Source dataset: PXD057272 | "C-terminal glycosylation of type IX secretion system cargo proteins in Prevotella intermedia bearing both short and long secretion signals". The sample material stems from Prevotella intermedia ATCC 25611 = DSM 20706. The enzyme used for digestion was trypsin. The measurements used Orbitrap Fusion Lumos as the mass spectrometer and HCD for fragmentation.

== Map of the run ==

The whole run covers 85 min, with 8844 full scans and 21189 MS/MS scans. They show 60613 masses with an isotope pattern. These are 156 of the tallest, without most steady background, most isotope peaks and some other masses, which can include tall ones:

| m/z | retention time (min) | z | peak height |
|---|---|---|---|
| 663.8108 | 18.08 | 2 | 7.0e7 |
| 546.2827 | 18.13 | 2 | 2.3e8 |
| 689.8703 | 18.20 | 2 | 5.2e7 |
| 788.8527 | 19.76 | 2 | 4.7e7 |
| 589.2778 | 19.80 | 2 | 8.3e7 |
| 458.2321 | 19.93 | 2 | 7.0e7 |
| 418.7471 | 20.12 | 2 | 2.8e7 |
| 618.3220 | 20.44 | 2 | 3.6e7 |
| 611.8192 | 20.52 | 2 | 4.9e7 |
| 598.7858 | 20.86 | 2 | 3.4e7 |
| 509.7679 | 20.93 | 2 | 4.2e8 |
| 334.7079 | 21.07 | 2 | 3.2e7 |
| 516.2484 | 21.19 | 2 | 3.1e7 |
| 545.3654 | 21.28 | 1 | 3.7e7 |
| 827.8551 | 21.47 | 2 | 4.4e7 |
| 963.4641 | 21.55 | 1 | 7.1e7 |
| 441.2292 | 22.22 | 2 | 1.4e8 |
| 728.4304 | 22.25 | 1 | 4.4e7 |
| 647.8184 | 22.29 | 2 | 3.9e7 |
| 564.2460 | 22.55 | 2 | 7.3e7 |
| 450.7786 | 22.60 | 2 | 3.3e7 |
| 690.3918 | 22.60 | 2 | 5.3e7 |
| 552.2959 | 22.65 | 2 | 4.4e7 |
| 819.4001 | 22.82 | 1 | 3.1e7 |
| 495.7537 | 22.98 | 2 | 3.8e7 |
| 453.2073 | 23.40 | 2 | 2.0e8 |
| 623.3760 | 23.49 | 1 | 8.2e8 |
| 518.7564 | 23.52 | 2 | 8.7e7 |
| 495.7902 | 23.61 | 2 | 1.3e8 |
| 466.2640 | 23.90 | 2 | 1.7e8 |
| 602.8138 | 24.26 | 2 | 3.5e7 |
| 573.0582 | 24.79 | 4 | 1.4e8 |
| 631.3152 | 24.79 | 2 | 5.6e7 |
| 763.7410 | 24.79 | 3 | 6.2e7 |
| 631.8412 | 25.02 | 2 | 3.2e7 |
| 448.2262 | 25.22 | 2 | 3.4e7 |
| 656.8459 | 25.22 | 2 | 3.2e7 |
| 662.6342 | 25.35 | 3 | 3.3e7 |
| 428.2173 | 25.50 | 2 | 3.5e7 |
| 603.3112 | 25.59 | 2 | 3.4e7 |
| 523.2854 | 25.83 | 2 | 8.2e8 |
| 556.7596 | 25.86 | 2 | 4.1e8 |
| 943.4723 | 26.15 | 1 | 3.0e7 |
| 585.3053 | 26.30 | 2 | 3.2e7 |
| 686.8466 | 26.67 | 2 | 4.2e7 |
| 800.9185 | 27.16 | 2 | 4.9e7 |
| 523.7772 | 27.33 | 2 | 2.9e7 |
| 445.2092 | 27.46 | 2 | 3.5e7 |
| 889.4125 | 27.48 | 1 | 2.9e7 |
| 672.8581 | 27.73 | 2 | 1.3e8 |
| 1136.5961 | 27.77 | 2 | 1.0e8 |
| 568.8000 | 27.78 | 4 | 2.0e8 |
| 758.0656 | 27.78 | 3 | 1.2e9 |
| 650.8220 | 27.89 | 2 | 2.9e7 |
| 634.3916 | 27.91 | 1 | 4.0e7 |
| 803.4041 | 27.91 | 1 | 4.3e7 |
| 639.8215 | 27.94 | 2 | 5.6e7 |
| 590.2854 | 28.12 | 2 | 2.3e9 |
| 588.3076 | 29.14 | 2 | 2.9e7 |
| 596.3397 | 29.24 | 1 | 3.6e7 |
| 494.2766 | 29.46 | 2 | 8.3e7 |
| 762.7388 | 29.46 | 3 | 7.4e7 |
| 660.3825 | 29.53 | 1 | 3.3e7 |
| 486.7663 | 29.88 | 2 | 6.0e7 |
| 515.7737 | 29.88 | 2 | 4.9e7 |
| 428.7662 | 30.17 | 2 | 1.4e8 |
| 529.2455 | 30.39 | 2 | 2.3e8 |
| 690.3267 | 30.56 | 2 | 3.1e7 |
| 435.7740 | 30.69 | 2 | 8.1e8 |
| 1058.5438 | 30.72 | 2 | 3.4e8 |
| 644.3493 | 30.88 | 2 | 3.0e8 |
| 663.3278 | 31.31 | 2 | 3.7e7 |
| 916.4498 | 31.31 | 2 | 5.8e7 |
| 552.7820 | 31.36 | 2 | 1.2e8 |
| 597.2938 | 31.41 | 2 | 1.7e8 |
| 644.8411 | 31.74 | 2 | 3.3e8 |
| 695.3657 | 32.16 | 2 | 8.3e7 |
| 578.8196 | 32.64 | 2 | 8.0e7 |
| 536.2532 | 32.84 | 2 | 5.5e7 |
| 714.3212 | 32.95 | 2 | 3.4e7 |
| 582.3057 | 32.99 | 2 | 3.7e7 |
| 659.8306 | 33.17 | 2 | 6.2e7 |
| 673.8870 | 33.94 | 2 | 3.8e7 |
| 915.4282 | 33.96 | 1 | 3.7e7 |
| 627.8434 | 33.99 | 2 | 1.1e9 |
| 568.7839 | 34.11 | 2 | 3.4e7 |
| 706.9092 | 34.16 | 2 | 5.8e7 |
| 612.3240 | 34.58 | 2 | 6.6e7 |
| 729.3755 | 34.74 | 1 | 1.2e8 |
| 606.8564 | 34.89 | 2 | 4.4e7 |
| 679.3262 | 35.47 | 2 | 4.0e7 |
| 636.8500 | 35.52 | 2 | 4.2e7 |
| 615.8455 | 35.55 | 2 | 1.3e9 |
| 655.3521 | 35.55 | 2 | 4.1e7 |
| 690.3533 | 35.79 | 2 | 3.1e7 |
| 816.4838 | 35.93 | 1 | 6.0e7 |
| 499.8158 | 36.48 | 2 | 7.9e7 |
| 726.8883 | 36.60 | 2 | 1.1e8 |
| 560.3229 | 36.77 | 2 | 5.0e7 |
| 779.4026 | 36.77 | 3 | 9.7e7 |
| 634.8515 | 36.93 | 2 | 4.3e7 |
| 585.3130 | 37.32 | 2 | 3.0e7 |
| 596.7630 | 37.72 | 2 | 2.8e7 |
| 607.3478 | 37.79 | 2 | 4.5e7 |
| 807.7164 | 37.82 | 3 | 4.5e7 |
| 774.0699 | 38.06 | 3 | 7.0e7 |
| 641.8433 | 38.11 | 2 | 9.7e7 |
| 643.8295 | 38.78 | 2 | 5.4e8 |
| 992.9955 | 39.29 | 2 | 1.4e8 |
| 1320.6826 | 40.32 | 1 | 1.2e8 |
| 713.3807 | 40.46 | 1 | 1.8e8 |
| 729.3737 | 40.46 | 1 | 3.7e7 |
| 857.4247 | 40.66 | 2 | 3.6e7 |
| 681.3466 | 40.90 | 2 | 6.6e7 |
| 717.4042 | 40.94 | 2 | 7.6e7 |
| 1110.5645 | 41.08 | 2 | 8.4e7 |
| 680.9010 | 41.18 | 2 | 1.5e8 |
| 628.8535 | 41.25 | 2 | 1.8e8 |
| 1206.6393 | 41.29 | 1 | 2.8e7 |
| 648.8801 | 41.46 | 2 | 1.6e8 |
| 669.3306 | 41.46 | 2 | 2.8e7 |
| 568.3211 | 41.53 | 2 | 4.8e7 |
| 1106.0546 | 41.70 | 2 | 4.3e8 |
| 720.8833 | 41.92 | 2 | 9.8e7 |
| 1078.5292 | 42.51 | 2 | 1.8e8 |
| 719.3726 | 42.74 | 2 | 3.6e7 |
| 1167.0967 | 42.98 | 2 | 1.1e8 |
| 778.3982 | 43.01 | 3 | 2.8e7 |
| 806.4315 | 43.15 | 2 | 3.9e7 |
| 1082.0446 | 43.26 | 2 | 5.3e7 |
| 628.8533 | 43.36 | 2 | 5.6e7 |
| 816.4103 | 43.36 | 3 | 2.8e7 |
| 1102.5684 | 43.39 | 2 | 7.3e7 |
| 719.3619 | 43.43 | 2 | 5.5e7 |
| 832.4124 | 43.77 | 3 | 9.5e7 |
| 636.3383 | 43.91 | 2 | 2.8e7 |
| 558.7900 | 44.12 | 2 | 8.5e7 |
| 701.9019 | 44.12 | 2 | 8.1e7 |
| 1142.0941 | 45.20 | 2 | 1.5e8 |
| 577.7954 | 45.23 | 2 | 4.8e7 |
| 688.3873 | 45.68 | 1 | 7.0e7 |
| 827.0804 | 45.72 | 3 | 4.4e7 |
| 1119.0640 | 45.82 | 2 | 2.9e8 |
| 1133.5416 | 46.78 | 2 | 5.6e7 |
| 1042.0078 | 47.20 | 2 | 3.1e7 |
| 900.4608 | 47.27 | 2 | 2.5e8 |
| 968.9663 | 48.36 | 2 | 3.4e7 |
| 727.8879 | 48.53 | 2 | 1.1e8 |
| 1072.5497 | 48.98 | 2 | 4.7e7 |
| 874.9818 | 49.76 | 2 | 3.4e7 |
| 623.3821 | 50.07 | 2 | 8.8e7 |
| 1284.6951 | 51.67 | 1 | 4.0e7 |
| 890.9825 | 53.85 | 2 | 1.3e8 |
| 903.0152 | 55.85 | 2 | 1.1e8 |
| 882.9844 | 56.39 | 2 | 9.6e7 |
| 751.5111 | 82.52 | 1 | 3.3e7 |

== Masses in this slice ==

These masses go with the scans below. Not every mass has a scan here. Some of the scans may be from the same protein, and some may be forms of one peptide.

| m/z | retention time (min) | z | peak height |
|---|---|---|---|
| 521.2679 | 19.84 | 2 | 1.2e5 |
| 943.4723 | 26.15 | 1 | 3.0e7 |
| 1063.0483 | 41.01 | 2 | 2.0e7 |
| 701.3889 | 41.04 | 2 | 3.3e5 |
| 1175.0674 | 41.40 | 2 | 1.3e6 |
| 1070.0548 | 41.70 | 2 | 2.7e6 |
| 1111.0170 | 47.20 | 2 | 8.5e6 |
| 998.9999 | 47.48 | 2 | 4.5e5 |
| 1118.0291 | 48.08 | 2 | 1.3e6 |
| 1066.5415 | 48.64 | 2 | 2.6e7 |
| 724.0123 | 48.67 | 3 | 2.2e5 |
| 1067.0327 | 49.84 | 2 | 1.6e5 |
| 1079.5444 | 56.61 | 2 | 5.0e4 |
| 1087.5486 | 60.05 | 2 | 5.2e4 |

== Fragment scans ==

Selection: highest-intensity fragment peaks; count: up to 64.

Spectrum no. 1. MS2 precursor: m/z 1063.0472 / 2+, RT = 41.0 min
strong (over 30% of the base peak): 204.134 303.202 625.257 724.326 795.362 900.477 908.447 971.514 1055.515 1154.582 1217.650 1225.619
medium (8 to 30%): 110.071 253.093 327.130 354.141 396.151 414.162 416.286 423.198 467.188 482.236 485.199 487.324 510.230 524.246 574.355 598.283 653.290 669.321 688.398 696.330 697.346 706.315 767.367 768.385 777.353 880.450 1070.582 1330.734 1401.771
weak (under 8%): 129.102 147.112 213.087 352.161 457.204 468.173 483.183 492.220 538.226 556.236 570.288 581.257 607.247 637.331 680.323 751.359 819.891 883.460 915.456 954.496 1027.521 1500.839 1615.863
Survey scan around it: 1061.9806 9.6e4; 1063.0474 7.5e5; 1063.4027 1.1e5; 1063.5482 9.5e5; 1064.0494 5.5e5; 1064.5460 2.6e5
Candidate: AAETHDVAIFVAPDNSAIVGK
Confidence: high
Other possibilities: -
Source protein: Hemin-binding protein (CTM50_00230, A0A2D3NA98)
Matched peaks: 110.07 immonium H, 129.10 y1-H2O+, 147.11 y1+, 204.13 y2+, 213.09 int. PD, 253.09 int. HD, 303.20 y3+, 327.13 int. PDN, 352.16 int. HDV, 354.14 int. THD, 414.16 int. PDNS, 416.29 y4+, 423.20 int. HDVA, 482.24 a5+, 483.18 int. ETHD, 485.20 int. PDNSA, 487.32 y5+, 492.22 b5-H2O+, 510.23 b5+, 574.36 y6+, 598.28 int. PDNSAI, 607.25 b6-H2O+, 625.26 b6+, 688.40 y7+, 696.33 a7+, 706.32 b7-H2O+, 724.33 b7+, 767.37 b15-H2O++, 777.35 b8-H2O+, 795.36 b8+, 819.89 b16++, 880.45 a9+, 900.48 y9+, 908.45 b9+, 954.50 y10-NH3+, 971.51 y10+, 1027.52 y20++, 1055.52 b10+, 1070.58 y11+, 1154.58 b11+, 1217.65 y12+, 1225.62 b12+, 1330.73 y13+, 1401.77 y14+, 1500.84 y15+, 1615.86 y16+

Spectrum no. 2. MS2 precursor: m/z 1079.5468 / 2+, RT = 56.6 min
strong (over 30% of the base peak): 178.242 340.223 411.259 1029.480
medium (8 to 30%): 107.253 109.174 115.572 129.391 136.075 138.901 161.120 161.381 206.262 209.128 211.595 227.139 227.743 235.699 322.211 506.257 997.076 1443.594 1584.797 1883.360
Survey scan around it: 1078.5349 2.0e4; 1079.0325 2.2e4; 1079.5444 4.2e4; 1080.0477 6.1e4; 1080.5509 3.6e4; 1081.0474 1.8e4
Candidate: (+26)-VTLAYDDVLLSSSYVSGTNK
Confidence: low
Other possibilities: -
Source protein: a variant or close relative of Hemin-binding protein (CTM50_00230, A0A2D3NA98), if the peptide is right
Matched peaks: 136.08 immonium Y, 209.13 b2-H2O+, 227.14 b2+, 322.21 b3-H2O+, 340.22 b3+, 411.26 b4+, 506.26 y5+, 1029.48 y10+

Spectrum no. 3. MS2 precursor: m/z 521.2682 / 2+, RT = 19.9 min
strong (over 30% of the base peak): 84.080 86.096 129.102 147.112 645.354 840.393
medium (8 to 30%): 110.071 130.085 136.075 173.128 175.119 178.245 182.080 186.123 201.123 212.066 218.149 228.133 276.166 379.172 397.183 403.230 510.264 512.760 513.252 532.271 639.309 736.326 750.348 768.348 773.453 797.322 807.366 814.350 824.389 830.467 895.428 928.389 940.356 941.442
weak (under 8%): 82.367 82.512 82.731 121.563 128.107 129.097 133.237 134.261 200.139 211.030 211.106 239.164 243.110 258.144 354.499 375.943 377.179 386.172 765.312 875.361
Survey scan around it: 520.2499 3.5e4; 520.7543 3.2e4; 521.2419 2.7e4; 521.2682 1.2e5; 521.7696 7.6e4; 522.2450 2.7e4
Candidate: ND(-h2o)GKIENAAK
Confidence: fairly high
Other possibilities: -
Source protein: a variant or close relative of Hemin-binding protein (CTM50_00230, A0A2D3NA98)
Matched peaks: 84.08 immonium K-NH3, 86.10 immonium L/I, 129.10 y1-H2O+, 130.09 y1-NH3+, 147.11 y1+, 186.12 int. GK, 200.14 y2-H2O+, 201.12 y2-NH3+, 212.07 b2+, 218.15 y2+, 377.18 b7++, 379.17 b4-H2O+, 397.18 b4+, 403.23 y4+, 510.26 b5+, 512.76 p-NH3++, 532.27 y5+, 639.31 b6+, 645.35 y6+, 736.33 b7-NH3+, 773.45 y7+, 807.37 b8-NH3+, 824.39 b8+, 830.47 y8+, 895.43 b9+

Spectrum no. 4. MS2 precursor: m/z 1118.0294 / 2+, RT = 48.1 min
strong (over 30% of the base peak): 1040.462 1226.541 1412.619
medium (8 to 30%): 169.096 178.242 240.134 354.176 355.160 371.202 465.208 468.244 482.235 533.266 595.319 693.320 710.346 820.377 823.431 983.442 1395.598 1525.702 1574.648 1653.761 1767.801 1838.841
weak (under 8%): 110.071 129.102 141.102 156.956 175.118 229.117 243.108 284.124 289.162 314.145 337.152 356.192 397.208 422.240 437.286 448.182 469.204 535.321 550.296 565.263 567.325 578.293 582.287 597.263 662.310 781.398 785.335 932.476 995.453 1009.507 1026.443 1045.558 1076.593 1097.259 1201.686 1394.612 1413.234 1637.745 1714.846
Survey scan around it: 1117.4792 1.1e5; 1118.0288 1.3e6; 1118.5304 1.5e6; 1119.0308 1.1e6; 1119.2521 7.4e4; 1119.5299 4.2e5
Candidate: IDPAANQIWWGYGTETE(me)NR
Confidence: fairly high
Other possibilities: -
Source protein: Hemin-binding protein (CTM50_00230, A0A2D3NA98)
Matched peaks: 141.10 int. PA-CO, 169.10 int. PA, 175.12 y1+, 229.12 b2+, 240.13 int. PAA, 243.11 int. NQ, 284.12 int. DPA, 289.16 y2+, 314.15 int. ANQ, 354.18 int. PAAN, 355.16 int. DPAA, 356.19 int. NQI, 397.21 b4+, 468.24 b5+, 482.24 int. PAANQ, 533.27 y4+, 565.26 b6-NH3+, 582.29 b6+, 595.32 int. PAANQI, 662.31 y5+, 693.32 b7-NH3+, 710.35 b7+, 820.38 y7+, 823.43 b8+, 983.44 y8+, 995.45 y17-NH3++, 1009.51 b9+, 1040.46 y9+, 1226.54 y10+, 1394.61 y11-H2O+, 1395.60 y11-NH3+, 1412.62 y11+, 1525.70 y12+, 1653.76 y13+, 1767.80 y14+, 1838.84 y15+

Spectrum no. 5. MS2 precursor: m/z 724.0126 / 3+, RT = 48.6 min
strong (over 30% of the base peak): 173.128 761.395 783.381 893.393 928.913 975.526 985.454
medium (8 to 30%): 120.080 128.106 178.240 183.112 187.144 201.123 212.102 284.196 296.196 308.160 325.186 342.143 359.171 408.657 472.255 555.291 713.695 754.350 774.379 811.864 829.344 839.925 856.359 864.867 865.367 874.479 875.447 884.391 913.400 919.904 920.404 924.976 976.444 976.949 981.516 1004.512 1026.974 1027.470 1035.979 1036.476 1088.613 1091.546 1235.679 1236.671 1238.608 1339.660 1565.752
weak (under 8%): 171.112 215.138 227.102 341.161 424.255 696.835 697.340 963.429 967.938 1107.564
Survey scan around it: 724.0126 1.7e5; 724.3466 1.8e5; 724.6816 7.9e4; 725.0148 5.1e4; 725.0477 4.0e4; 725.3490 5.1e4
Candidate: no reliable match

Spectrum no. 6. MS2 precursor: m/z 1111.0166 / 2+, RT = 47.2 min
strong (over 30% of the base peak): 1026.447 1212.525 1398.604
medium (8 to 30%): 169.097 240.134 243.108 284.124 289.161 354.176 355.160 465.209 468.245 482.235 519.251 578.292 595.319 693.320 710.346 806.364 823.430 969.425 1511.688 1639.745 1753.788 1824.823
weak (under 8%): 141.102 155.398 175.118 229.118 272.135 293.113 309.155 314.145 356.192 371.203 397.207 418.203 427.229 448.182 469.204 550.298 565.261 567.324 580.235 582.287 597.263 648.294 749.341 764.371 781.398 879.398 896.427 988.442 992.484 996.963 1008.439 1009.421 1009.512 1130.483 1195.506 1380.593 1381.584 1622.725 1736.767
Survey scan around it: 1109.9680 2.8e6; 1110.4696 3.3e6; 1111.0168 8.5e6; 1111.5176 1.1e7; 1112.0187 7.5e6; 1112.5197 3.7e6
Relative to scan 4, the neutral mass is about 14.03 Da lighter. Recurring here: that scan's b4+, b5+, b6+, b7+, b8+, b9+, y1+ and y2+. Moved by the same mass: scan 4's y4+ to 519.25, y5+ to 648.29, y7+ to 806.36, y8+ to 969.43, y9+ to 1026.45.
Candidate: IDPAANQIWWGYGTETENR
Confidence: high
Other possibilities: -
Source protein: Hemin-binding protein (CTM50_00230, A0A2D3NA98)
Matched peaks: 141.10 int. PA-CO, 169.10 int. PA, 175.12 y1+, 229.12 b2+, 240.13 int. PAA, 243.11 int. NQ, 272.14 y2-NH3+, 284.12 int. DPA, 289.16 y2+, 314.15 int. ANQ, 354.18 int. PAAN, 355.16 int. DPAA, 356.19 int. NQI, 397.21 b4+, 418.20 y3+, 427.23 int. ANQI, 468.25 b5+, 482.24 int. PAANQ, 519.25 y4+, 565.26 b6-NH3+, 582.29 b6+, 595.32 int. PAANQI, 648.29 y5+, 693.32 b7-NH3+, 710.35 b7+, 749.34 y6+, 806.36 y7+, 823.43 b8+, 969.43 y8+, 988.44 y17-NH3++, 992.48 b9-NH3+, 996.96 y17++, 1008.44 y9-H2O+, 1009.42 y9-NH3+, 1009.51 b9+, 1026.45 y9+, 1195.51 y10-NH3+, 1212.53 y10+, 1380.59 y11-H2O+, 1381.58 y11-NH3+, 1398.60 y11+, 1511.69 y12+, 1622.73 y13-NH3+, 1639.75 y13+, 1736.77 y14-NH3+, 1753.79 y14+, 1824.82 y15+

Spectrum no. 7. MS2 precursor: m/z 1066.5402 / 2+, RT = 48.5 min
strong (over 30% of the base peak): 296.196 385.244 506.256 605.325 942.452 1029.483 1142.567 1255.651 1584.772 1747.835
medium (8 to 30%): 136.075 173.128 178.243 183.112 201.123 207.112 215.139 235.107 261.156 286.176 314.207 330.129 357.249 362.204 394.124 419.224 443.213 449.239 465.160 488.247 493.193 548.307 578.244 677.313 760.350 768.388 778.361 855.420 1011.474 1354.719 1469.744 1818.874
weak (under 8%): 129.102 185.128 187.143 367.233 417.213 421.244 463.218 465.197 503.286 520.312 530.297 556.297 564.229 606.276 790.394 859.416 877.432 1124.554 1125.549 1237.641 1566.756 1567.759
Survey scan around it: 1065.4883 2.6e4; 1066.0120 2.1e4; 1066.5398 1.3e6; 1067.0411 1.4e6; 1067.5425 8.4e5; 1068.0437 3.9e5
Candidate: VTLAYDDVLLSSSYVSGTNK
Confidence: high
Other possibilities: -
Source protein: a variant or close relative of Hemin-binding protein (CTM50_00230, A0A2D3NA98)
Matched peaks: 129.10 y1-H2O+, 136.08 immonium Y, 173.13 a2+, 183.11 b2-H2O+, 185.13 int. LA, 187.14 int. TL-CO, 201.12 b2+, 207.11 int. AY-CO, 215.14 int. TL, 235.11 int. AY, 261.16 y2+, 286.18 int. TLA, 296.20 b3-H2O+, 314.21 b3+, 330.13 int. DDV, 357.25 a4+, 362.20 y3+, 367.23 b4-H2O+, 385.24 b4+, 394.12 int. YDD, 419.22 y4+, 443.21 int. DDVL, 449.24 int. TLAY, 463.22 int. LAYD, 465.16 int. AYDD, 488.25 y5-H2O+, 493.19 int. YDDV, 506.26 y5+, 520.31 a5+, 530.30 b5-H2O+, 548.31 b5+, 605.33 y6+, 760.35 b7-H2O+, 768.39 y7+, 778.36 b7+, 855.42 y8+, 859.42 b8-H2O+, 877.43 b8+, 942.45 y9+, 1011.47 y10-H2O+, 1029.48 y10+, 1124.55 y11-H2O+, 1125.55 y11-NH3+, 1142.57 y11+, 1237.64 y12-H2O+, 1255.65 y12+, 1354.72 y13+, 1469.74 y14+, 1566.76 y15-H2O+, 1567.76 y15-NH3+, 1584.77 y15+, 1747.84 y16+, 1818.87 y17+

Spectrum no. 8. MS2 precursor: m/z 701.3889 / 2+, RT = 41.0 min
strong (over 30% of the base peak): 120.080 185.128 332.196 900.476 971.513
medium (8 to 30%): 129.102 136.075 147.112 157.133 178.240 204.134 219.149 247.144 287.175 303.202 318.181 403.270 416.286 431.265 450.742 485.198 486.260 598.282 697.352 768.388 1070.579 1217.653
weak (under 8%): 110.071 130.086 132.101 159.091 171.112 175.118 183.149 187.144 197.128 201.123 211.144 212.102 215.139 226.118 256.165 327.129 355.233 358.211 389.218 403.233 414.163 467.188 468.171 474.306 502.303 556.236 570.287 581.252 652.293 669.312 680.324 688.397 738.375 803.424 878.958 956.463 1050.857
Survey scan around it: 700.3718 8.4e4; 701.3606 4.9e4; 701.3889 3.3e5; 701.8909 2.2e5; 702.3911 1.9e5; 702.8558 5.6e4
Against scan 1, the neutral mass is about 723.32 Da lighter. Recurring here: scan 1's y2+, y3+, y4+, y7+, y9+, y10+, y11+ and y12+. Moved by the same mass: scan 1's b9+ to 185.13 (b2+ here), b10+ to 332.20 (b3+ here), b11+ to 431.27 (b4+ here), b12+ to 502.30 (b5+ here).
Candidate: AIFVAPDNSAIVGK
Confidence: high
Other possibilities: -
Source protein: Hemin-binding protein (CTM50_00230, A0A2D3NA98)
Matched peaks: 120.08 immonium F, 129.10 y1-H2O+, 130.09 y1-NH3+, 147.11 y1+, 157.13 a2+, 171.11 int. VA, 185.13 b2+, 204.13 y2+, 219.15 int. FV-CO, 247.14 int. FV, 303.20 y3+, 318.18 int. FVA, 327.13 int. PDN, 332.20 b3+, 403.27 a4+, 414.16 int. PDNS, 416.29 y4+, 431.27 b4+, 450.74 y9++, 474.31 a5+, 485.20 int. PDNSA, 486.26 y10++, 502.30 b5+, 598.28 int. PDNSAI, 688.40 y7+, 803.42 y8+, 900.48 y9+, 971.51 y10+, 1070.58 y11+, 1217.65 y12+

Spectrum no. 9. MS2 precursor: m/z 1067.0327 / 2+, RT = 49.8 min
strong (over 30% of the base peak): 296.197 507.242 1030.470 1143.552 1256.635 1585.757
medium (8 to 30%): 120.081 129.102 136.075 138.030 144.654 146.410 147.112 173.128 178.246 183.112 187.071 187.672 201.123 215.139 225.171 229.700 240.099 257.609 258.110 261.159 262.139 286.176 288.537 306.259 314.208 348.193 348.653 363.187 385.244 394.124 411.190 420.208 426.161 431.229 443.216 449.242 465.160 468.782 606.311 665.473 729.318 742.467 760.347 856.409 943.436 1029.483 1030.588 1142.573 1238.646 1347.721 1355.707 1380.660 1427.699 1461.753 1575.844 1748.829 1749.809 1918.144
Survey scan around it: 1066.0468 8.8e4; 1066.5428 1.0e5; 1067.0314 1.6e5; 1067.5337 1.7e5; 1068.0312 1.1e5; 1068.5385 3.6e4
Against scan 7, the neutral mass is about 0.99 Da heavier. Recurring here: scan 7's b2+, b3+ and b4+. Moved by the same mass: that scan's y2+ to 262.14, y3+ to 363.19, y4+ to 420.21, y5+ to 507.24, y6+ to 606.31.
Candidate: VTLAYDDVLLSSSYVSGTN(deam)K
Confidence: high
Other possibilities: -
Source protein: a variant or close relative of Hemin-binding protein (CTM50_00230, A0A2D3NA98)
Matched peaks: 129.10 y1-H2O+, 136.08 immonium Y, 147.11 y1+, 173.13 a2+, 183.11 b2-H2O+, 201.12 b2+, 215.14 int. TL, 262.14 y2+, 286.18 int. TLA, 296.20 b3-H2O+, 314.21 b3+, 348.19 int. LAY, 363.19 y3+, 385.24 b4+, 394.12 int. YDD, 420.21 y4+, 443.22 int. DDVL, 449.24 int. TLAY, 465.16 int. AYDD, 507.24 y5+, 606.31 y6+, 760.35 b7-H2O+, 856.41 y8+, 943.44 y9+, 1030.47 y10+, 1143.55 y11+, 1256.64 y12+, 1355.71 y13+, 1585.76 y15+, 1748.83 y16+

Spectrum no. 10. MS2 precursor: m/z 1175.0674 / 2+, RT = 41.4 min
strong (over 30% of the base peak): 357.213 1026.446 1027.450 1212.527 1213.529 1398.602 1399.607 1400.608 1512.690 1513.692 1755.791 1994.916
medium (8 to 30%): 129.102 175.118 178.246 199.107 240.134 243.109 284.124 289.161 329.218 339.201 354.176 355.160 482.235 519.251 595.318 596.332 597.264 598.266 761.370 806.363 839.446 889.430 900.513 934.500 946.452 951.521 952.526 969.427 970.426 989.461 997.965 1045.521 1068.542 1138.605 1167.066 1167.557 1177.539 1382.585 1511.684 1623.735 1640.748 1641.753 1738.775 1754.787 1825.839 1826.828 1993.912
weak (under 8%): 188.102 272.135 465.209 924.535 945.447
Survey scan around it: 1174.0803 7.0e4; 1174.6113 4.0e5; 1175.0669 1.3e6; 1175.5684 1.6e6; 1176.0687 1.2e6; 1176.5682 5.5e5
Against scan 6, this peptide measures about 128.10 Da heavier. Recurring here: that scan's y2+, y4+, y7+, y8+, y9+, y10+, y11+ and y12+. Shifted by that mass: that scan's b2+ to 357.21 (b3+ here), b8+ to 951.52 (b9+ here).
Candidate: KIDPAANQIWWGYGTETENR
Confidence: high
Other possibilities: -
Source protein: Hemin-binding protein (CTM50_00230, A0A2D3NA98)
Matched peaks: 175.12 y1+, 240.13 int. PAA, 272.14 y2-NH3+, 284.12 int. DPA, 289.16 y2+, 329.22 a3+, 339.20 b3-H2O+, 354.18 int. PAAN, 355.16 int. DPAA, 357.21 b3+, 482.24 int. PAANQ, 519.25 y4+, 595.32 int. PAANQI, 806.36 y7+, 934.50 b9-NH3+, 951.52 b9+, 952.53 b9+ M+1, 969.43 y8+, 1026.45 y9+, 1027.45 y9+ M+1, 1212.53 y10+, 1398.60 y11+, 1511.68 y12+

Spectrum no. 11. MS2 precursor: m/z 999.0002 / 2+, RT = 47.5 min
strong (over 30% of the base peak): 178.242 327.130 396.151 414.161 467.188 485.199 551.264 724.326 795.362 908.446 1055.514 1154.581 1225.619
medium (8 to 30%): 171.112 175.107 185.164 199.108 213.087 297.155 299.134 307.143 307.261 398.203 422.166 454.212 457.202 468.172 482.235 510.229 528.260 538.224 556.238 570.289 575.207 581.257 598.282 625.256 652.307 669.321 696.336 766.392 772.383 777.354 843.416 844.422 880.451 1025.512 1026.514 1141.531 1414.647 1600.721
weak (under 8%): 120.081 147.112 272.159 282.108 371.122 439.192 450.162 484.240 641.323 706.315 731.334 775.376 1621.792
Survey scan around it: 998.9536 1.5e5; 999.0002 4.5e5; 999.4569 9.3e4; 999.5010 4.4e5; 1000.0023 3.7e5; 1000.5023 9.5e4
Against scan 1, this peptide measures about 128.09 Da lighter. Recurring here: scan 1's b5+, b6+, b7+, b8+, b9+, b10+, b11+ and b12+. Moved by the same mass: that scan's y3+ to 175.11 (y2+ here), y9+ to 772.38 (y8+ here), y10+ to 843.42 (y9+ here).
Candidate: AAETHDVAIFVAPDNSAIVG
Confidence: fairly high
Other possibilities: -
Source protein: Hemin-binding protein (CTM50_00230, A0A2D3NA98)
Matched peaks: 120.08 immonium F, 171.11 int. VA, 175.11 y2+, 213.09 int. PD, 272.16 int. SAI, 327.13 int. PDN, 414.16 int. PDNS, 439.19 int. AETH, 482.24 a5+, 485.20 int. PDNSA, 510.23 b5+, 528.26 b10++, 598.28 int. PDNSAI, 625.26 b6+, 706.32 b7-H2O+, 724.33 b7+, 772.38 y8+, 777.35 b8-H2O+, 795.36 b8+, 843.42 y9+, 844.42 y9+ M+1, 880.45 a9+, 908.45 b9+, 1055.51 b10+, 1154.58 b11+, 1225.62 b12+

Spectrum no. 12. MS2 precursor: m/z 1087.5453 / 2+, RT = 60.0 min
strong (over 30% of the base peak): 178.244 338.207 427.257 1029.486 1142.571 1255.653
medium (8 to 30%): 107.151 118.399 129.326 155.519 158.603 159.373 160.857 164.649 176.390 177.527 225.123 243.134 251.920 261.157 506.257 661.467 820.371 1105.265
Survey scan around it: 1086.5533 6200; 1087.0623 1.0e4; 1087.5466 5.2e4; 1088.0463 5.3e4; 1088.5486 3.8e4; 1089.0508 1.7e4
Candidate: (ac)-VTLAYDDVLLSSSYVSGTNK
Confidence: low
Other possibilities: -
Source protein: a variant or close relative of Hemin-binding protein (CTM50_00230, A0A2D3NA98), if the peptide is right
Matched peaks: 225.12 b2-H2O+, 243.13 b2+, 261.16 y2+, 338.21 b3-H2O+, 427.26 b4+, 506.26 y5+, 820.37 b7+, 1029.49 y10+, 1142.57 y11+, 1255.65 y12+

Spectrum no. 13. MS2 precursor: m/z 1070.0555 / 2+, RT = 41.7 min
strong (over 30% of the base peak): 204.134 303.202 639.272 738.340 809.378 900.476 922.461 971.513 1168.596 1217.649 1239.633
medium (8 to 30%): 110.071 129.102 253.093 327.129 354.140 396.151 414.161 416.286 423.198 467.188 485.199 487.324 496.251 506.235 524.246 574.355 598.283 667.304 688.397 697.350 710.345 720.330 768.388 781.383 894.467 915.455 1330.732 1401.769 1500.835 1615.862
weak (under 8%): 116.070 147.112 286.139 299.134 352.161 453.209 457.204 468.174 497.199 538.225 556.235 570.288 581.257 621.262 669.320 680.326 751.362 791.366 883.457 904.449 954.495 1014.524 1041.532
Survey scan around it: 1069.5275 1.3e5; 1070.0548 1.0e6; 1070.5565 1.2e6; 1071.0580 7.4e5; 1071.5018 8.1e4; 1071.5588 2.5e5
Against scan 1, this peptide measures about 14.02 Da heavier. Recurring here: scan 1's y7+, y9+, y10+, y12+, y13+, y14+, y15+ and y16+. Shifted by that mass: scan 1's b5+ to 524.25, b6+ to 639.27, b7+ to 738.34, b8+ to 809.38, b9+ to 922.46.
Candidate: AAE(me)THDVAIFVAPDNSAIVGK
Confidence: fairly high
Other possibilities: -
Source protein: Hemin-binding protein (CTM50_00230, A0A2D3NA98)
Matched peaks: 110.07 immonium H, 129.10 y1-H2O+, 147.11 y1+, 204.13 y2+, 253.09 int. HD, 286.14 b3+, 303.20 y3+, 327.13 int. PDN, 352.16 int. HDV, 354.14 int. THD, 414.16 int. PDNS, 416.29 y4+, 423.20 int. HDVA, 453.21 int. AE(me)TH, 485.20 int. PDNSA, 487.32 y5+, 496.25 a5+, 497.20 int. E(me)THD, 506.24 b5-H2O+, 524.25 b5+, 574.36 y6+, 598.28 int. PDNSAI, 621.26 b6-H2O+, 639.27 b6+, 688.40 y7+, 710.35 a7+, 720.33 b7-H2O+, 738.34 b7+, 781.38 a8+, 791.37 b8-H2O+, 809.38 b8+, 883.46 y9-NH3+, 894.47 a9+, 900.48 y9+, 904.45 b9-H2O+, 922.46 b9+, 954.50 y10-NH3+, 971.51 y10+, 1168.60 b11+, 1217.65 y12+, 1239.63 b12+, 1330.73 y13+, 1401.77 y14+, 1500.84 y15+, 1615.86 y16+

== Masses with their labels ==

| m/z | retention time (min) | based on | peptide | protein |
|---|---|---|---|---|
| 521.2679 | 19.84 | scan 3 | ND(-h2o)GKIENAAK | a variant or close relative of Hemin-binding protein (A0A2D3NA98) |
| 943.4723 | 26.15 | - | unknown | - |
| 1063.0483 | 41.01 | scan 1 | AAETHDVAIFVAPDNSAIVGK | Hemin-binding protein (A0A2D3NA98) |
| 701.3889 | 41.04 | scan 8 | AIFVAPDNSAIVGK | Hemin-binding protein (A0A2D3NA98) |
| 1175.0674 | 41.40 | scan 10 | KIDPAANQIWWGYGTETENR | Hemin-binding protein (A0A2D3NA98) |
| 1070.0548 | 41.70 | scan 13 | AAE(me)THDVAIFVAPDNSAIVGK | Hemin-binding protein (A0A2D3NA98) |
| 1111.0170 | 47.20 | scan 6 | IDPAANQIWWGYGTETENR | Hemin-binding protein (A0A2D3NA98) |
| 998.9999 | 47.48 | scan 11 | AAETHDVAIFVAPDNSAIVG | Hemin-binding protein (A0A2D3NA98) |
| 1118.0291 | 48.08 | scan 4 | IDPAANQIWWGYGTETE(me)NR | Hemin-binding protein (A0A2D3NA98) |
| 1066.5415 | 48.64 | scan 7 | VTLAYDDVLLSSSYVSGTNK | a variant or close relative of Hemin-binding protein (A0A2D3NA98) |
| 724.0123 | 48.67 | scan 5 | unknown | - |
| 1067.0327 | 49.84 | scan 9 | VTLAYDDVLLSSSYVSGTN(deam)K | a variant or close relative of Hemin-binding protein (A0A2D3NA98) |
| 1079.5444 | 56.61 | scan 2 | (+26)-VTLAYDDVLLSSSYVSGTNK (only a guess) | a variant or close relative of Hemin-binding protein (A0A2D3NA98), if the peptide is right |
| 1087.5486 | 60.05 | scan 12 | (ac)-VTLAYDDVLLSSSYVSGTNK (only a guess) | a variant or close relative of Hemin-binding protein (A0A2D3NA98), if the peptide is right |

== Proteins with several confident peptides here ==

- Scans 1, 3, 4, 6, 7, 8, 9, 10, 11 and 13: 7 peptides of Hemin-binding protein (CTM50_00230, A0A2D3NA98) or of its close relatives. Scans 2 and 12 may belong here too.